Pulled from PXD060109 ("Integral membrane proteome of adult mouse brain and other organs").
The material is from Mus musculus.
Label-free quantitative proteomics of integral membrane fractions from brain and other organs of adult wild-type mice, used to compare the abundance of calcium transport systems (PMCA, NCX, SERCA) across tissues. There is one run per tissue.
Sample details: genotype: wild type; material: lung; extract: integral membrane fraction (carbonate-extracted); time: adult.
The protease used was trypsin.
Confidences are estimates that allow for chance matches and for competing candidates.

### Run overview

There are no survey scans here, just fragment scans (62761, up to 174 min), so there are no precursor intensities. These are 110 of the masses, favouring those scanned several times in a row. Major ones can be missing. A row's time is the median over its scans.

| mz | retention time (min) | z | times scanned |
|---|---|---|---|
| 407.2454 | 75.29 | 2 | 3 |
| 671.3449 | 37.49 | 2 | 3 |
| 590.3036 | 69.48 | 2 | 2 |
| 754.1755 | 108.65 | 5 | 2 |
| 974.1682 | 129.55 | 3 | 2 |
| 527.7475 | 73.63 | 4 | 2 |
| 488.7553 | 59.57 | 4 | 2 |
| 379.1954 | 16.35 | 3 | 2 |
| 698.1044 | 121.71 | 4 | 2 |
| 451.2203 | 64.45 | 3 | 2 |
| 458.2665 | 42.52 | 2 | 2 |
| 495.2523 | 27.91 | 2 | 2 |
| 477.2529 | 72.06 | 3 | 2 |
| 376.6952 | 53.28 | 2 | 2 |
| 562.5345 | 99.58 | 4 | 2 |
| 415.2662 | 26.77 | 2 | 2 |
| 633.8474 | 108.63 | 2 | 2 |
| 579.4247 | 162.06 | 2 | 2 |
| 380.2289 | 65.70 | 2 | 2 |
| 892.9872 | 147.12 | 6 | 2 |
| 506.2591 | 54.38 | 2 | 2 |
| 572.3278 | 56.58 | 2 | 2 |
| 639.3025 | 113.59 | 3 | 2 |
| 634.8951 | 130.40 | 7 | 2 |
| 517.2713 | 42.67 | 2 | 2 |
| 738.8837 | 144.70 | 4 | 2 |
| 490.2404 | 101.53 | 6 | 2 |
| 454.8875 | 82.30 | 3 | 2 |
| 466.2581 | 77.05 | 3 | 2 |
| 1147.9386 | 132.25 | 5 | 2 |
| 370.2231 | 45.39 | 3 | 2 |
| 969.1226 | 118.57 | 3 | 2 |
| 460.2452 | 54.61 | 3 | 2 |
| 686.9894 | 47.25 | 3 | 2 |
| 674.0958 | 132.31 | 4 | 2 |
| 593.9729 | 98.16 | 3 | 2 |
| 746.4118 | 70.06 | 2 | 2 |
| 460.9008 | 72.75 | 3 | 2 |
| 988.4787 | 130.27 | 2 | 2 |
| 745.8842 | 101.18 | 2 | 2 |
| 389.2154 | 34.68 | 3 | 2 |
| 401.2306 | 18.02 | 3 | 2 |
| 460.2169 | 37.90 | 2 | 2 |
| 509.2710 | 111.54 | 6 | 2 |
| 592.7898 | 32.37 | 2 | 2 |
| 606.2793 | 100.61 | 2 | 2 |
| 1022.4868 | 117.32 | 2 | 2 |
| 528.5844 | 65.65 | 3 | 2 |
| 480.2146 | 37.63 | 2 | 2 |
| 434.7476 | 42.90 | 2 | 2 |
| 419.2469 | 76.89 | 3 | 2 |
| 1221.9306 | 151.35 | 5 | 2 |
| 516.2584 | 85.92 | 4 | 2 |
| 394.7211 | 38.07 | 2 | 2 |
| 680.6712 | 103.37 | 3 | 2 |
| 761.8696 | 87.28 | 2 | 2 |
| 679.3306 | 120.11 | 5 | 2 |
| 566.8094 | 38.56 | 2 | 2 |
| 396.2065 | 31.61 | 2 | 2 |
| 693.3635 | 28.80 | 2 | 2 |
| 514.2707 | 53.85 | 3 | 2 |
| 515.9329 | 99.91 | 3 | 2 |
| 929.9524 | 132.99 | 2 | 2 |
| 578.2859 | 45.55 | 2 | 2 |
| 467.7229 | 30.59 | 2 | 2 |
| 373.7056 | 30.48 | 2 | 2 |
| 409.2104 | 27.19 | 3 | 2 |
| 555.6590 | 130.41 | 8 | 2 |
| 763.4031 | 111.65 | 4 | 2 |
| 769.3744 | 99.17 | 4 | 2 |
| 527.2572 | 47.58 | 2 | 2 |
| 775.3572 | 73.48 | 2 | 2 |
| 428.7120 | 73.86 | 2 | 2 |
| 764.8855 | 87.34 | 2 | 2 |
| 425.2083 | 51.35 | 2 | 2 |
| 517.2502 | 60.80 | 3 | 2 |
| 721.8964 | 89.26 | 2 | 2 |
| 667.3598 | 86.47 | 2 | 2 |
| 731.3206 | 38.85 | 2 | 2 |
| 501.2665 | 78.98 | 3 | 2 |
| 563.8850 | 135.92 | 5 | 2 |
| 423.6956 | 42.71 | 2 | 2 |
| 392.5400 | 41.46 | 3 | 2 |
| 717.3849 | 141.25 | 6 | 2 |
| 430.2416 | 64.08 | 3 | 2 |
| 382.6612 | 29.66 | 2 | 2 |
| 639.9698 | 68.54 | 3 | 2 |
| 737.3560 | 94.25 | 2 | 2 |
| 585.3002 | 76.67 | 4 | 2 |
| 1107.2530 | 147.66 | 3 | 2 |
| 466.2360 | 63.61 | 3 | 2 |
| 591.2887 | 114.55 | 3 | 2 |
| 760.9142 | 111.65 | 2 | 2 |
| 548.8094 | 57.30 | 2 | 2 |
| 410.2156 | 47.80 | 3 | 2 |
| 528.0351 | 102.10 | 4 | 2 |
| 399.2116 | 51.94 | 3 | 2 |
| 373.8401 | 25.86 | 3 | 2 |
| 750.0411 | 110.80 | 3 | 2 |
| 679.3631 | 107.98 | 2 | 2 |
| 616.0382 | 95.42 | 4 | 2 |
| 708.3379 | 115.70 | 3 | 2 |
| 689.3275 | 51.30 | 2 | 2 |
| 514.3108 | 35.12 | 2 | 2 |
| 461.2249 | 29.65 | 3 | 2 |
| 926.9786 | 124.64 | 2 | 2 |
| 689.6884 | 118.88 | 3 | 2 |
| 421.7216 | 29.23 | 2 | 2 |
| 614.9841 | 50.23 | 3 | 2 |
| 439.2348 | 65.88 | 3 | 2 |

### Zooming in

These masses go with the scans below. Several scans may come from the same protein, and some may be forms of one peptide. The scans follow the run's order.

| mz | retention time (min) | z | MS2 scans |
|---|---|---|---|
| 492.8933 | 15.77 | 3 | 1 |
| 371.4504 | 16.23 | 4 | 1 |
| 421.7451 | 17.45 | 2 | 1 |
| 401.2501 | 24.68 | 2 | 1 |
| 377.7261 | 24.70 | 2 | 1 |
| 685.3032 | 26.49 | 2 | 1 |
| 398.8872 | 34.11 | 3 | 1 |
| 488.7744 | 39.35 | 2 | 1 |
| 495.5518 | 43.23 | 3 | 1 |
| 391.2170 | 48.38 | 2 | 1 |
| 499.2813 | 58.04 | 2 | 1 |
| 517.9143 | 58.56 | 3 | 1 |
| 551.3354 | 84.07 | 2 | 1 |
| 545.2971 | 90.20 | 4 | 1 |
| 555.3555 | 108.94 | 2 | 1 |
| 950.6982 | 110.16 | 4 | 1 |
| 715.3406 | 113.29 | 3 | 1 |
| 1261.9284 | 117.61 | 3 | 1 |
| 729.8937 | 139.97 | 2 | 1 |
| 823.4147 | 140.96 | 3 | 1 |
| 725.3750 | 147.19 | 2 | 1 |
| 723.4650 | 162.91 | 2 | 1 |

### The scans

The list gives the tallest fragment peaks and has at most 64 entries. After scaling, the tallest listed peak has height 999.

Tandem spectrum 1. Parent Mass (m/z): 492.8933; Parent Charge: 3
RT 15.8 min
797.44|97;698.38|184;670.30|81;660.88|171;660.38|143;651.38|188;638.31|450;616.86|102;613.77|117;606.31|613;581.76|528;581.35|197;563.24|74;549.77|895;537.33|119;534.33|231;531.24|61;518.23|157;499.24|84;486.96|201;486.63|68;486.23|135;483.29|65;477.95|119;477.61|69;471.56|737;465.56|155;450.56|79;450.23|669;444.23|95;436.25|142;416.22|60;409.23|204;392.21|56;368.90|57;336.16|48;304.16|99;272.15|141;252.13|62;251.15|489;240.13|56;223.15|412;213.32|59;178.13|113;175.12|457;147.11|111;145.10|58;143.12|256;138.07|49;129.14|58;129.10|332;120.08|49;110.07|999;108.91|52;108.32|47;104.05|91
Fragment annotation:
ion	m/z
y1	175.12
y2	304.16
y8^2+	563.24
y9^2+	613.77
y10^2+	670.30
b2	251.15
b4	499.24
y8-CH4SO^2+	531.24
y9-CH4SO^2+	581.76
y10-CH4SO^2+	638.31
a2	223.15
precursor-CH4SO^3+	471.56
imm. M	104.05
imm. H	110.07
Possible sequences:
* HLTM(+15.99)QNEM(+15.99)RER 99%

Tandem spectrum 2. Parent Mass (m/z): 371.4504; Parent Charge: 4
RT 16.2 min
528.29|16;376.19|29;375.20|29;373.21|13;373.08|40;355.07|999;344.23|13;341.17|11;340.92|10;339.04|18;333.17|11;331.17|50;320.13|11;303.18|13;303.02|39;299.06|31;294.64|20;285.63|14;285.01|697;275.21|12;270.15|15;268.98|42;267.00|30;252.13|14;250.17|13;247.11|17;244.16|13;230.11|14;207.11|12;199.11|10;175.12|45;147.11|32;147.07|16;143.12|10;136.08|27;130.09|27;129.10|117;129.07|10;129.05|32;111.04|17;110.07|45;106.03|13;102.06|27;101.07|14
Fragment annotation:
ion	m/z
y1	147.11
y2	244.16
y9^2+	528.29
b3	331.17
y1-H2O	129.10
y1-NH3	130.09
a3	303.18
imm. Q	101.07
imm. H	110.07
imm. Y	136.08
Possible sequences:
* RSSPPGHYTQKPK 90%

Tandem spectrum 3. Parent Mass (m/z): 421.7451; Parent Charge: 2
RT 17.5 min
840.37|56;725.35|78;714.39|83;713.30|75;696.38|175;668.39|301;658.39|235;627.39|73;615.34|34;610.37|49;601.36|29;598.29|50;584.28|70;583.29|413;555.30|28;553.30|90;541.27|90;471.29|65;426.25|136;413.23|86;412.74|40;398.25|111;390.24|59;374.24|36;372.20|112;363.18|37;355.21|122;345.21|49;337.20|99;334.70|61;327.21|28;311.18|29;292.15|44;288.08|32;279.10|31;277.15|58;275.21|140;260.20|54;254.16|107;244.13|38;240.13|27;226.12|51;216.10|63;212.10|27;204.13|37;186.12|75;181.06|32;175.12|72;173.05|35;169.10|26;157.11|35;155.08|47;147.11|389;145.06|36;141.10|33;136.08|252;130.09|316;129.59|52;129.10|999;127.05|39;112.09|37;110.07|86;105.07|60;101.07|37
Fragment annotation: no assignments
Possible sequences: unknown

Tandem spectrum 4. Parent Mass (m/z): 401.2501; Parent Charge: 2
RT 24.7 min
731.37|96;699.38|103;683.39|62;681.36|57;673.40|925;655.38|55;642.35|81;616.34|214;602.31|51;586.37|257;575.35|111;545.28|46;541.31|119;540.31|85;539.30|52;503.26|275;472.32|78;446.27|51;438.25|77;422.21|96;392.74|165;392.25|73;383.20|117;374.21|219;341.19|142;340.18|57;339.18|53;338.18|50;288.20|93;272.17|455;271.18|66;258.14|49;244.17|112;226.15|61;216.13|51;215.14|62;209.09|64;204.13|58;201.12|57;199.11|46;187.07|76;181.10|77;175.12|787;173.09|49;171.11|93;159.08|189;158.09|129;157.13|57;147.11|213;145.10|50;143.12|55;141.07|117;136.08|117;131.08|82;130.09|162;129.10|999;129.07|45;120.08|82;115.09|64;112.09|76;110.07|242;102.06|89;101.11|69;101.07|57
Fragment annotation:
ion	m/z
y1	175.12
y2	288.20
y4	472.32
y5	586.37
y6	673.40
b2	216.13
y1-NH3	158.09
y2-NH3	271.18
y6-H2O	655.38
b2-NH3	199.11
b4-H2O	383.20
a1	101.11
precursor-H2O^2+	392.25
precursor-NH3^2+	392.74
imm. R-NH3	112.09
Possible sequences:
* KSNALLR 98%

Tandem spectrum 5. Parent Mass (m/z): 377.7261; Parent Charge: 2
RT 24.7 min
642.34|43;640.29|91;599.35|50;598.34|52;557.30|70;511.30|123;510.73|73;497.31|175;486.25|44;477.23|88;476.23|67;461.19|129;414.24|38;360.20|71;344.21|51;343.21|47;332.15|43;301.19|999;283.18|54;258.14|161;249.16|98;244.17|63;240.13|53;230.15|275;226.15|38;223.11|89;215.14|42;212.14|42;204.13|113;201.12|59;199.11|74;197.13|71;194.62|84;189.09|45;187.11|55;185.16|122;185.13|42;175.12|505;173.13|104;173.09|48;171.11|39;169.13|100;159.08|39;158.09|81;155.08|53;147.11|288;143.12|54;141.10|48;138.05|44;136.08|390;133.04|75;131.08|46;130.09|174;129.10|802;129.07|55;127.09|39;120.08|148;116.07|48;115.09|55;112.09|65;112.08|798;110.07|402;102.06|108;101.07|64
Fragment annotation:
ion	m/z
y1	147.11
y2	244.17
y3	301.19
b6	511.30
y1-H2O	129.10
y1-NH3	130.09
y2-H2O	226.15
y3-H2O	283.18
Possible sequences:
* SPLGVGPK 85%

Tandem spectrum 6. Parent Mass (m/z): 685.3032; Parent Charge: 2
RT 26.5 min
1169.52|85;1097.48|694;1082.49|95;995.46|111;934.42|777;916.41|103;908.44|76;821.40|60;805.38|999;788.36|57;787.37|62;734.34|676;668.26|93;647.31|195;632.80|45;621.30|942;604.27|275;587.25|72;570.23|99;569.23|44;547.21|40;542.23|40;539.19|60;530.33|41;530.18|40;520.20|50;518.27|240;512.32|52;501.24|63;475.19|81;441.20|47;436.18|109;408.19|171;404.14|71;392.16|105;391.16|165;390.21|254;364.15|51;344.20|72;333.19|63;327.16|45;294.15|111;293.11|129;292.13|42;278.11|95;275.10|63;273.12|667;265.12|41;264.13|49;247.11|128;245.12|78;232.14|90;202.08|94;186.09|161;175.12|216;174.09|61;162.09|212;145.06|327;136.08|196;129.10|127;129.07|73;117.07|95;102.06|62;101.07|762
Fragment annotation:
ion	m/z
y1	175.12
y2	232.14
y3	333.19
y4	390.21
y5	518.27
y6	647.31
y7	734.34
y8	805.38
y9	934.42
y10	1097.48
b2	145.06
b3	273.12
b4	436.18
y5-NH3	501.24
y8-H2O	787.37
y9-H2O	916.41
y11-H2O^2+	604.27
b5-H2O	547.21
a2	117.07
a3	245.12
a4	408.19
int(GQ)	186.09
int(QY-CO)	264.13
int(YE-CO)	265.12
int(YE-H2O)	275.10
int(QY)	292.13
int(YE)	293.11
int(YEA)	364.15
imm. Q	101.07
imm. E	102.06
imm. Y	136.08
Possible sequences:
* SGQYEASEQGTGR 99%

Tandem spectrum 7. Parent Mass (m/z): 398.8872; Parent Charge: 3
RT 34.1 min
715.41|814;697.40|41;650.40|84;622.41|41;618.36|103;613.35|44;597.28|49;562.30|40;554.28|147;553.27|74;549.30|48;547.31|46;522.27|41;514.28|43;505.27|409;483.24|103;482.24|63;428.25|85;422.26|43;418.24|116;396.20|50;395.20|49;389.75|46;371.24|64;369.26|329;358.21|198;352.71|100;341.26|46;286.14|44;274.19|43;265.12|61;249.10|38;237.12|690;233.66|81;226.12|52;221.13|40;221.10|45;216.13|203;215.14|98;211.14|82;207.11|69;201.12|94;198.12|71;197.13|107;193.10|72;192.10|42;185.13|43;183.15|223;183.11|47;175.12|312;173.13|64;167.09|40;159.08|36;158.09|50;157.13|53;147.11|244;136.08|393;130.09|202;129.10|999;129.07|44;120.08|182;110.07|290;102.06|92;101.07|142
Fragment annotation:
ion	m/z
y1	175.12
y2	274.19
y4	418.24
y5	505.27
y6	618.36
y7	715.41
y7^2+	358.21
y8^2+	422.26
y10^2+	547.31
b2	265.12
y1-NH3	158.09
y7-H2O	697.40
a2	237.12
imm. Y	136.08
Possible sequences:
* TYSKPISGSVR 99%

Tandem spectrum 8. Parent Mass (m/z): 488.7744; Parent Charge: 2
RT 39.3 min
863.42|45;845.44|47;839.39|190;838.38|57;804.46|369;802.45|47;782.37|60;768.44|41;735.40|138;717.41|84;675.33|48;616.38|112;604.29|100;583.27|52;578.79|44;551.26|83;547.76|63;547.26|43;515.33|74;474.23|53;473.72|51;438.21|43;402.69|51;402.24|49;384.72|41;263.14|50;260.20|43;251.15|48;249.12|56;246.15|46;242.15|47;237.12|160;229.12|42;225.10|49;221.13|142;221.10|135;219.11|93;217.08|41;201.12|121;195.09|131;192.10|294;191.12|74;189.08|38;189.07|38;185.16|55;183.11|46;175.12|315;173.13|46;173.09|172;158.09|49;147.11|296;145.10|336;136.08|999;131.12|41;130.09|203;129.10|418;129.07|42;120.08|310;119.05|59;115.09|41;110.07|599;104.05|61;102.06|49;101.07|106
Fragment annotation:
ion	m/z
y1	175.12
y3	402.24
y4	515.33
y5	616.38
y7	804.46
b2	173.09
b8	802.45
y1-NH3	158.09
a2	145.10
imm. Q	101.07
Possible sequences:
* TASTTLQVR 99%

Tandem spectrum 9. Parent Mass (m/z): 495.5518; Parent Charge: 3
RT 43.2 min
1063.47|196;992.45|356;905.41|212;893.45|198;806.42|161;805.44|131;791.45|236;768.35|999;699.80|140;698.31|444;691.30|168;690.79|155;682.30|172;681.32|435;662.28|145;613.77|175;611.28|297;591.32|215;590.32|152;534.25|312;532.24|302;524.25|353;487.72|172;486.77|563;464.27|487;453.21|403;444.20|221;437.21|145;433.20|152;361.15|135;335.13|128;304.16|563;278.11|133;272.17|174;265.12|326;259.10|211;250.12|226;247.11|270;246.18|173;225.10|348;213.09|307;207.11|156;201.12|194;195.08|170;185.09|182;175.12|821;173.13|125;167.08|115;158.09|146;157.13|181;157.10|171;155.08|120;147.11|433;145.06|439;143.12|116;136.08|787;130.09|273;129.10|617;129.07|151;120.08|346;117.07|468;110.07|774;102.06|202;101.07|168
Fragment annotation:
ion	m/z
y1	175.12
y2	304.16
y3	433.20
y4	534.25
y5	681.32
y6	768.35
y7	905.41
y7^2+	453.21
y8	992.45
y9	1063.47
y9^2+	532.24
y10^2+	613.77
b2	145.06
b3	259.10
y1-NH3	158.09
y7-H2O^2+	444.20
y8-H2O^2+	487.72
y11-NH3^2+	662.28
y12-NH3^2+	690.79
a2	117.07
int(SH)	225.10
int(NY-CO)	250.12
int(NY)	278.11
int(GNY)	335.13
imm. E	102.06
imm. H	110.07
imm. F	120.08
imm. Y	136.08
y12-NH3^2+ M+1	691.30
Possible sequences:
* SGNYASHSFTEER 99%

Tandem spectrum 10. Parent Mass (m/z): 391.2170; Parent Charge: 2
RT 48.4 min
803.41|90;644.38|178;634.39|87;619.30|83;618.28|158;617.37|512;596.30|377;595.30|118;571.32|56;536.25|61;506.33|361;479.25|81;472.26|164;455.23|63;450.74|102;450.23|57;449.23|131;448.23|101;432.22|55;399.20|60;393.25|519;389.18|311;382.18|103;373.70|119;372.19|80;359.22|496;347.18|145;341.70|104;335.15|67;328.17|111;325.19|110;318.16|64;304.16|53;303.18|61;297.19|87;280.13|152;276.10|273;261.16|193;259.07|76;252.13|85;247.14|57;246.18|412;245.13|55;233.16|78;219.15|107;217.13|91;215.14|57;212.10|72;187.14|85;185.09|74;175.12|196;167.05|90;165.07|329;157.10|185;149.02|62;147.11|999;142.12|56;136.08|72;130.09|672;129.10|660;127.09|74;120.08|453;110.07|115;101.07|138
Fragment annotation:
ion	m/z
y1	147.11
y2	246.18
y3	393.25
y4	506.33
y6	634.39
b3	276.10
b4	389.18
b5	536.25
y1-H2O	129.10
y1-NH3	130.09
y6-NH3	617.37
b3-CH4SO	212.10
b4-CH4SO	325.19
b5-CH4SO	472.26
b6-CH4SO	571.32
precursor-CH4SO^2+	359.22
int(FV-CO)	219.15
int(LF-CO)	233.16
int(FV)	247.14
int(LF)	261.16
imm. F	120.08
Possible sequences:
* M(+15.99)GALFVK 80%

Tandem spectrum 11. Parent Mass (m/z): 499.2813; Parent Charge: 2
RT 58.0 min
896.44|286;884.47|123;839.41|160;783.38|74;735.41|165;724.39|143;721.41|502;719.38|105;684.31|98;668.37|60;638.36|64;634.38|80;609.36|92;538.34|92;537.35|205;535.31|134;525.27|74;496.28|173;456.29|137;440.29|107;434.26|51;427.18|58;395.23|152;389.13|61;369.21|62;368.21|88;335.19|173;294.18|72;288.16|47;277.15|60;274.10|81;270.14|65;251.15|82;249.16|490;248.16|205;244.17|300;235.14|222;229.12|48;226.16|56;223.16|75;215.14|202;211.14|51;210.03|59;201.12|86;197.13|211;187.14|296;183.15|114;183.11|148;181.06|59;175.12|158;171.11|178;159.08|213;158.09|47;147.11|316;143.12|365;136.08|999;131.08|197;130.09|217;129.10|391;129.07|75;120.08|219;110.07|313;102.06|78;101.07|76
Fragment annotation:
ion	m/z
y1	147.11
y2	248.16
y3	335.19
y4	434.26
y5	535.31
y6	634.38
y7	721.41
y8	884.47
b2	277.15
y1-H2O	129.10
y1-NH3	130.09
a2	249.16
int(SVT-H2O)	270.14
int(SVT)	288.16
imm. Y	136.08
Possible sequences:
* LYSVTVSTK 99%

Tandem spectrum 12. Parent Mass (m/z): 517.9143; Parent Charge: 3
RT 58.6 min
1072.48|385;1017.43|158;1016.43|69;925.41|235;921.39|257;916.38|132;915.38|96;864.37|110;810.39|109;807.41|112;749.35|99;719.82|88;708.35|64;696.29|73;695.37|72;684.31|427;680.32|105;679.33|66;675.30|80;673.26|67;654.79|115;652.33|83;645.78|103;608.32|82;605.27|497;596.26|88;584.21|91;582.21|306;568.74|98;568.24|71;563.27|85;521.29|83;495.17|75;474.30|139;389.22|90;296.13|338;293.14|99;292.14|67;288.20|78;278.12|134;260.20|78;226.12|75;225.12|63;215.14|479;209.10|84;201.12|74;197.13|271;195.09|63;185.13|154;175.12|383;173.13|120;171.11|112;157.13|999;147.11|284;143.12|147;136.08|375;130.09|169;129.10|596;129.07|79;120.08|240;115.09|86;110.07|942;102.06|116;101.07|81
Fragment annotation:
ion	m/z
y1	147.11
y2	260.20
y5	521.29
y6	608.32
y8	810.39
y9	925.41
y10	1072.48
y11^2+	605.27
y13^2+	684.31
b2	185.13
y1-H2O	129.10
y1-NH3	130.09
y11-H2O^2+	596.26
y13-H2O^2+	675.30
a2	157.13
int(IS-CO)	173.13
int(IS)	201.12
int(AH)	209.10
int(SAH-H2O)	278.12
int(SAH)	296.13
imm. H	110.07
imm. F	120.08
Possible sequences:
* AISAHFDDSSSSSLK 99%

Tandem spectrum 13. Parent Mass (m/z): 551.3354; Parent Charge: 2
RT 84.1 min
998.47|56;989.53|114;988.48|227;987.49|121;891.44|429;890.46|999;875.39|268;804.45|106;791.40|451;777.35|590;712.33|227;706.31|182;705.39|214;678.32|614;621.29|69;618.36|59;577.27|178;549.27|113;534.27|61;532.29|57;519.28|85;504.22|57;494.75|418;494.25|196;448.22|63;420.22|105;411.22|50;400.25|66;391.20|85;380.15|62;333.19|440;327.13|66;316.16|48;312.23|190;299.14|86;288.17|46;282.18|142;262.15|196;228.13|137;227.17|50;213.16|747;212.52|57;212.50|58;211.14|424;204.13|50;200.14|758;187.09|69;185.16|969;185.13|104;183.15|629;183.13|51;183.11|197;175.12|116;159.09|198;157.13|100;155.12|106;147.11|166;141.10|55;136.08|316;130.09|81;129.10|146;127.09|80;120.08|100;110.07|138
Fragment annotation:
ion	m/z
y1	175.12
y5	519.28
y6	618.36
y7	705.39
y8	804.45
b2	185.13
a2	157.13
Possible sequences:
* IAIVSVSGSLR 90%
Another precursor seems to contribute: NLYYTDWK (2+), giving y1 147.11, b2 228.13, y2 333.19, b3 391.20, y3 448.22, y4 549.27, y5 712.33, y6 875.39, y7 988.48

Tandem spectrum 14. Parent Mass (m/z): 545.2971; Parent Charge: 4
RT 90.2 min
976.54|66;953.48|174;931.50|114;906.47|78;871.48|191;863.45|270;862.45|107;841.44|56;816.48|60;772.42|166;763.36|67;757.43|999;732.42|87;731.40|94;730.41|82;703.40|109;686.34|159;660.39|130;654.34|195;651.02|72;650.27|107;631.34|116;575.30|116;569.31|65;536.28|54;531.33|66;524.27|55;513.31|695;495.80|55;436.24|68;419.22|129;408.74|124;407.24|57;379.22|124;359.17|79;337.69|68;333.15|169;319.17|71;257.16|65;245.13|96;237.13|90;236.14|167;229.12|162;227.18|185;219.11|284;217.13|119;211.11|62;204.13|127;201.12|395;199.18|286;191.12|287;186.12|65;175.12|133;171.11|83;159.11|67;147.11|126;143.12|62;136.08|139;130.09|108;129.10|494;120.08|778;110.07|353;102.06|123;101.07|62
Fragment annotation:
ion	m/z
y1	147.11
y2	204.13
y3^2+	159.11
y5	575.30
y6	703.40
y7	816.48
y7^2+	408.74
y8	931.50
y14^2+	772.42
b2	229.12
b7	732.42
y1-H2O	129.10
y1-NH3	130.09
y2-H2O	186.12
b2-H2O	211.11
a2	201.12
int(GIVH)	407.24
imm. E	102.06
imm. H	110.07
Possible sequences:
* VEGIVHPTTAEIDLKEEIGK 99%

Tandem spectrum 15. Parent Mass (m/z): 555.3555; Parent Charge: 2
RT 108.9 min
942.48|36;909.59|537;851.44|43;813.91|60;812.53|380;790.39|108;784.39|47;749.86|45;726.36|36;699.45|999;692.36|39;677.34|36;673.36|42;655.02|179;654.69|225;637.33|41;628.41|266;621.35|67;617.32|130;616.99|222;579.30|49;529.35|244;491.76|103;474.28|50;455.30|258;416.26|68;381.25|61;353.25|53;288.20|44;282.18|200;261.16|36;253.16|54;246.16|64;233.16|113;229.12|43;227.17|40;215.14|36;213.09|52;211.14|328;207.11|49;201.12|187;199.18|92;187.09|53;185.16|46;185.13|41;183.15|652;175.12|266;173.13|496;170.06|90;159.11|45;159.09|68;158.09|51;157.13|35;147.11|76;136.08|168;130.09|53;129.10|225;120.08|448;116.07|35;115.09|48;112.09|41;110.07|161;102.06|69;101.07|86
Fragment annotation:
ion	m/z
y1	175.12
y2	288.20
y3	416.26
y4	529.35
y5	628.41
y6	699.45
y7	812.53
y8	909.59
y8^2+	455.30
b2	201.12
y1-NH3	158.09
a2	173.13
int(LA-CO)	157.13
int(PL-CO)	183.15
int(LA)	185.13
int(PL)	211.14
int(PLA)	282.18
int(VPLA)	381.25
imm. Q	101.07
imm. R-NH3	112.09
Possible sequences:
* TVPLAVLQLR 99%

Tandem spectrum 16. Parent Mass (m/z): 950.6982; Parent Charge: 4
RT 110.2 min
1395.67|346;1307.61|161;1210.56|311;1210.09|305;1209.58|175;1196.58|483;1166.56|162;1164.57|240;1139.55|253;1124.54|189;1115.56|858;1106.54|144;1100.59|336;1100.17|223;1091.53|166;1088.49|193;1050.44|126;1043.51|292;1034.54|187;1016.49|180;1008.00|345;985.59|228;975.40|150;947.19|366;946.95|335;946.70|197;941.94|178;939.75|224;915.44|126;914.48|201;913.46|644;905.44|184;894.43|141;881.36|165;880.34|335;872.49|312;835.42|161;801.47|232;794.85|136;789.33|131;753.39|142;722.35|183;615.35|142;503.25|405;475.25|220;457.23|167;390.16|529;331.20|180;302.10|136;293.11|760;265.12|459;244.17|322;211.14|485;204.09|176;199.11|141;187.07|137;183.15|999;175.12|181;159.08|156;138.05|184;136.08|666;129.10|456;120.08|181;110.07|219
Fragment annotation:
ion	m/z
y2	244.17
y3	331.20
y8	913.46
y8^2+	457.23
y10	1139.55
y11	1196.58
y13	1395.67
y19^2+	1016.49
y21^2+	1115.56
y23^2+	1209.58
b2	293.11
b3	390.16
b4	503.25
b8	905.44
y1-H2O	129.10
y12-NH3	1307.61
y21-H2O^2+	1106.54
a2	265.12
a4	475.25
int(SA)	159.08
int(PI-CO)	183.15
int(TP)	199.11
int(PI)	211.14
imm. H	110.07
imm. F	120.08
imm. Y	136.08
Possible sequences:
* YEPIPFSASM(+15.99)NESTPTGITDHIAQGPEPNLEESPK 90%

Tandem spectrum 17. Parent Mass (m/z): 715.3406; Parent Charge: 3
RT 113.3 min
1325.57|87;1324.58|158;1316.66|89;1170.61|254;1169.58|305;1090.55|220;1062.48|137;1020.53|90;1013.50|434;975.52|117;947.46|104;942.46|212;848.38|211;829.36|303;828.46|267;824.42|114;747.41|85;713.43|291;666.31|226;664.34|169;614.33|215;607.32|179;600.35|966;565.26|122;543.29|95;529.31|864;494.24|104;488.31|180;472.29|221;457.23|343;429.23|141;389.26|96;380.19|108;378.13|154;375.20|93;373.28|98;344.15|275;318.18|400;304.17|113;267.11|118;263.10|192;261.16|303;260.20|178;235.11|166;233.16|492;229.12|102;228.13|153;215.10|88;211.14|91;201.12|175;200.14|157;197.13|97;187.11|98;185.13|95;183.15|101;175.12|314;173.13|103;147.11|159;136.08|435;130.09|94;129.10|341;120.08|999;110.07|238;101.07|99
Fragment annotation: no assignments
Possible sequences: no reliable match

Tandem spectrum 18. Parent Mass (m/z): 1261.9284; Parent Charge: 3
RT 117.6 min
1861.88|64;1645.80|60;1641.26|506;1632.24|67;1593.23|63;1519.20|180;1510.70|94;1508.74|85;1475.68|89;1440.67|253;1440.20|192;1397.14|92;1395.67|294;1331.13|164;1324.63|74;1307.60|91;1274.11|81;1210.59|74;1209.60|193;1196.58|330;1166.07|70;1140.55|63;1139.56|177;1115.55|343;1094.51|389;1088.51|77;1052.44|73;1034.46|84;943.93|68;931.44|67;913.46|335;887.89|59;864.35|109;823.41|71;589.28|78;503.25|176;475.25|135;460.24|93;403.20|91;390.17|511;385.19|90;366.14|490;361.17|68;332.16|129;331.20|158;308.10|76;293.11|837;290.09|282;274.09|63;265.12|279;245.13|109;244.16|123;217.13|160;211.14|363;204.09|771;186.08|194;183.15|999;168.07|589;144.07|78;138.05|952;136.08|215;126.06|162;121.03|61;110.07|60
Compared with scan 16, the neutral mass is about 16.00 Da lighter. Recurring here: that scan's y2, y3, y8, y10, y11, y13, y21^2+ and y23^2+.
Fragment annotation:
ion	m/z
y2	244.16
y3	331.20
y4	460.24
y5	589.28
y8	913.46
y10	1139.56
y11	1196.58
y12	1324.63
y13	1395.67
y14	1508.74
y15	1645.80
y15^2+	823.41
y17	1861.88
y17^2+	931.44
y21^2+	1115.55
y22^2+	1166.07
y23^2+	1209.60
y24^2+	1274.11
y25^2+	1331.13
y28^2+	1475.68
y29^2+	1519.20
y31^2+	1641.26
b2	293.11
b3	390.17
b4	503.25
y12-NH3	1307.60
y29-NH3^2+	1510.70
y31-H2O^2+	1632.24
a2	265.12
a4	475.25
int(PI-CO)	183.15
int(PI)	211.14
int(PF-CO)	217.13
int(PF)	245.13
int(PFS)	332.16
int(PFSA)	403.20
imm. H	110.07
imm. Y	136.08
Possible sequences:
* YEPIPFSASMNESTPTGITDHIAQGPEPNLEESPK 99%

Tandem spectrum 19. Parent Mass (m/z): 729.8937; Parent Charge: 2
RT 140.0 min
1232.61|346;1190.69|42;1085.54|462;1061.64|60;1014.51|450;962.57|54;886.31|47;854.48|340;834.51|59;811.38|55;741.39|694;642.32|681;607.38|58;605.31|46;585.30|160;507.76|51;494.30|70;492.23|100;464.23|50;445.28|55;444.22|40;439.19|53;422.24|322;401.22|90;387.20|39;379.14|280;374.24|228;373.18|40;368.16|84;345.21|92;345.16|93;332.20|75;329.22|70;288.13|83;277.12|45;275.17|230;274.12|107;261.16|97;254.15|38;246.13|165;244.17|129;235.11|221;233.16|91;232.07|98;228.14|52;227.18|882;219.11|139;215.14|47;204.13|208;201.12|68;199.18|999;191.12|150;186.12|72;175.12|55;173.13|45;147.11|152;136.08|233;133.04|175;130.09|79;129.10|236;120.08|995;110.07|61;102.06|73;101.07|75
Fragment annotation:
ion	m/z
y1	147.11
y2	204.13
y3	275.17
y4	422.24
y5	585.30
y6	642.32
y7	741.39
y8	854.48
y9	1014.51
y9^2+	507.76
y10	1085.54
y11	1232.61
b2	227.18
b3	374.24
b4	445.28
b5	605.31
y1-H2O	129.10
y1-NH3	130.09
y2-H2O	186.12
a2	199.18
int(FA-CO)	191.12
int(FA)	219.11
int(AC(+57.02))	232.07
int(LF-CO)	233.16
int(C(+57.02)I-CO)	246.13
int(LF)	261.16
int(C(+57.02)I)	274.12
int(LFA)	332.20
int(AC(+57.02)I)	345.16
int(GYF)	368.16
int(FAC(+57.02))	379.14
int(AC(+57.02)IV)	444.22
int(LFAC(+57.02))	492.23
imm. F	120.08
imm. C(cam)	133.04
imm. Y	136.08
Possible sequences:
* LLFAC(+57.02)IVGYFAGK 99%

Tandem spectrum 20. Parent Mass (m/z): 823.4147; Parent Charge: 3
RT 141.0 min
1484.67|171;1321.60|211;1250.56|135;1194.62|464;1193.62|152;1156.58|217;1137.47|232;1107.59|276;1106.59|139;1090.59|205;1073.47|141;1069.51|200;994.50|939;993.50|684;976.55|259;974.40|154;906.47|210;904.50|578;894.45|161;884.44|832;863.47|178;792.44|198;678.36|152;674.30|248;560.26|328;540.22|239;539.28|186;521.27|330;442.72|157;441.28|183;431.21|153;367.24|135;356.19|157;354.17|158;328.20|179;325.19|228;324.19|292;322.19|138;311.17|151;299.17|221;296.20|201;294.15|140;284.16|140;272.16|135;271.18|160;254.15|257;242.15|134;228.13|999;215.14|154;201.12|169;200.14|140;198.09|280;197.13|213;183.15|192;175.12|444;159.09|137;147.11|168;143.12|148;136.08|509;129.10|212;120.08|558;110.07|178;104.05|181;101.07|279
Fragment annotation:
ion	m/z
y1	147.11
y2	294.15
y3	431.21
y4	560.26
y7	974.40
y8	1137.47
y9	1250.56
y10	1321.60
y11	1484.67
b3	228.13
b4	299.17
b5	356.19
y1-H2O	129.10
y8-CH4SO	1073.47
a3	200.14
a4	271.18
a5	328.20
int(GLA)	242.15
int(GLT-H2O)	254.15
int(GLT)	272.16
imm. M	104.05
imm. H	110.07
imm. Y	136.08
imm. W	159.09
Possible sequences:
* GGLAGLTLTSLYALYNNWEHM(+15.99)K 99%

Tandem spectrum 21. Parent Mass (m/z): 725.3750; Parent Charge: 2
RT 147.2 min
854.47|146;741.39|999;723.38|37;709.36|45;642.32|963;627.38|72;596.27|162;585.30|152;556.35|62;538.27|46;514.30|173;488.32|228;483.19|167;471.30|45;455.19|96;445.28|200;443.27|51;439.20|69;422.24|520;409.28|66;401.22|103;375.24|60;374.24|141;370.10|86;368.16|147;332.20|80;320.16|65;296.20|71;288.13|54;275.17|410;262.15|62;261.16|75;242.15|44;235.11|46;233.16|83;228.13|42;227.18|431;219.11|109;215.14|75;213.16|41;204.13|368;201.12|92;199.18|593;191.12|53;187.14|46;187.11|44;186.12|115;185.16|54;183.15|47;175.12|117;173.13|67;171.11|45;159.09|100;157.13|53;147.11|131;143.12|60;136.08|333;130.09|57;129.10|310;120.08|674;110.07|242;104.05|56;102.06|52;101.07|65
Relative to scan 19, the neutral mass is about 9.04 Da lighter. The peaks in common include scan 19's y1, y2, y3, y4, y5, y6, y7 and y8. Moved by the same mass: scan 19's b5 to 596.27.
Fragment annotation:
ion	m/z
y1	147.11
y2	204.13
y3	275.17
y4	422.24
y5	585.30
y6	642.32
y7	741.39
y8	854.47
b2	227.18
b3	374.24
b4	445.28
b5	596.27
b6	709.36
y1-H2O	129.10
y1-NH3	130.09
y2-H2O	186.12
y2-NH3	187.11
a2	199.18
int(IV-CO)	185.16
int(FA-CO)	191.12
int(IV)	213.16
int(FA)	219.11
int(LF-CO)	233.16
int(LF)	261.16
int(VGY)	320.16
int(LFA)	332.20
int(GYF)	368.16
int(FAC(+47.98))	370.10
int(GYFA)	439.20
int(LFAC(+47.98))	483.19
imm. F	120.08
imm. Y	136.08
Possible sequences:
* LLFAC(+47.98)IVGYFAGK 90%

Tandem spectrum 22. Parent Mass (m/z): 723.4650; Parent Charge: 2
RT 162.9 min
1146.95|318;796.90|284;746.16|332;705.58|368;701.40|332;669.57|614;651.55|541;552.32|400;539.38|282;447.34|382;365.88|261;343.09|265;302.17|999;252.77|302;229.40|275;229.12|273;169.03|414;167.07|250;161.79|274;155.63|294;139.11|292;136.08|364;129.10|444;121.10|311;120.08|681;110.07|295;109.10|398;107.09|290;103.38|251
Fragment annotation:
ion	m/z
y1-H2O	129.10
imm. Y	136.08
Possible sequences:
* KYLLQARTVIIK 55%

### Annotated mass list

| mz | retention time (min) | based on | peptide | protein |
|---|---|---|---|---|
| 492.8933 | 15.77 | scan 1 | HLTM(+15.99)QNEM(+15.99)RER | Plgrkt |
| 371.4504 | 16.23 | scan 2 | RSSPPGHYTQKPK | Ociad1 |
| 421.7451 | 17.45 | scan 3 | not assigned | - |
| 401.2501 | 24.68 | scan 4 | KSNALLR | Yipf6 |
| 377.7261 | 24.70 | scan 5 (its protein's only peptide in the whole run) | SPLGVGPK | Mtcl3 (rests on one peptide) |
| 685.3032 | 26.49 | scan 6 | SGQYEASEQGTGR | Ptprb |
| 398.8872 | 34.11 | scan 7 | TYSKPISGSVR | Ptprb |
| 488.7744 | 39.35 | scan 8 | TASTTLQVR | Ptprb |
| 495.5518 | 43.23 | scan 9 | SGNYASHSFTEER | Ptprb |
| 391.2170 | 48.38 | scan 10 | M(+15.99)GALFVK (uncertain) | - |
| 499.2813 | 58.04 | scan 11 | LYSVTVSTK | Ptprb |
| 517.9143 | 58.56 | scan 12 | AISAHFDDSSSSSLK | Macroh2a2 |
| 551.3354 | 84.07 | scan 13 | IAIVSVSGSLR | Ptprb |
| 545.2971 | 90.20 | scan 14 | VEGIVHPTTAEIDLKEEIGK | Macroh2a2 |
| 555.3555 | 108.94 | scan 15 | TVPLAVLQLR | Ptprb |
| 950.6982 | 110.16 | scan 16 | YEPIPFSASM(+15.99)NESTPTGITDHIAQGPEPNLEESPK | Ociad1 |
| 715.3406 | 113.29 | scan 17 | not assigned | - |
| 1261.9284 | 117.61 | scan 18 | YEPIPFSASMNESTPTGITDHIAQGPEPNLEESPK | Ociad1 |
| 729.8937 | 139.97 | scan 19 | LLFAC(+57.02)IVGYFAGK | Ociad1 |
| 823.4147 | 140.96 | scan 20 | GGLAGLTLTSLYALYNNWEHM(+15.99)K | a variant or close relative of Timm23 |
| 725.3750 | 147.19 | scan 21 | LLFAC(+47.98)IVGYFAGK | Ociad1 |
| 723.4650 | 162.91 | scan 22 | KYLLQARTVIIK (uncertain) | Obscn, if the peptide is right |

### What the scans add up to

- Scans 2, 16, 18, 19 and 21: 3 peptides of OCIA domain-containing protein 1 (Ociad1, Q9CRD0). These scans cover residues 79-91, 121-133 and 161-195 of its 247 residues.
- Scans 6, 7, 8, 9, 11, 13 and 15: 7 peptides of Receptor-type tyrosine-protein phosphatase beta (Ptprb, B2RU80). These scans cover residues 124-132, 466-475, 717-729, 796-817, 975-985 and 1343-1353 of its 1998 residues.
- Scans 12 and 14: 2 peptides of Core histone macro-H2A.2 (Macroh2a2, Q8CCK0). These scans cover residues 212-231 and 333-347 of its 372 residues.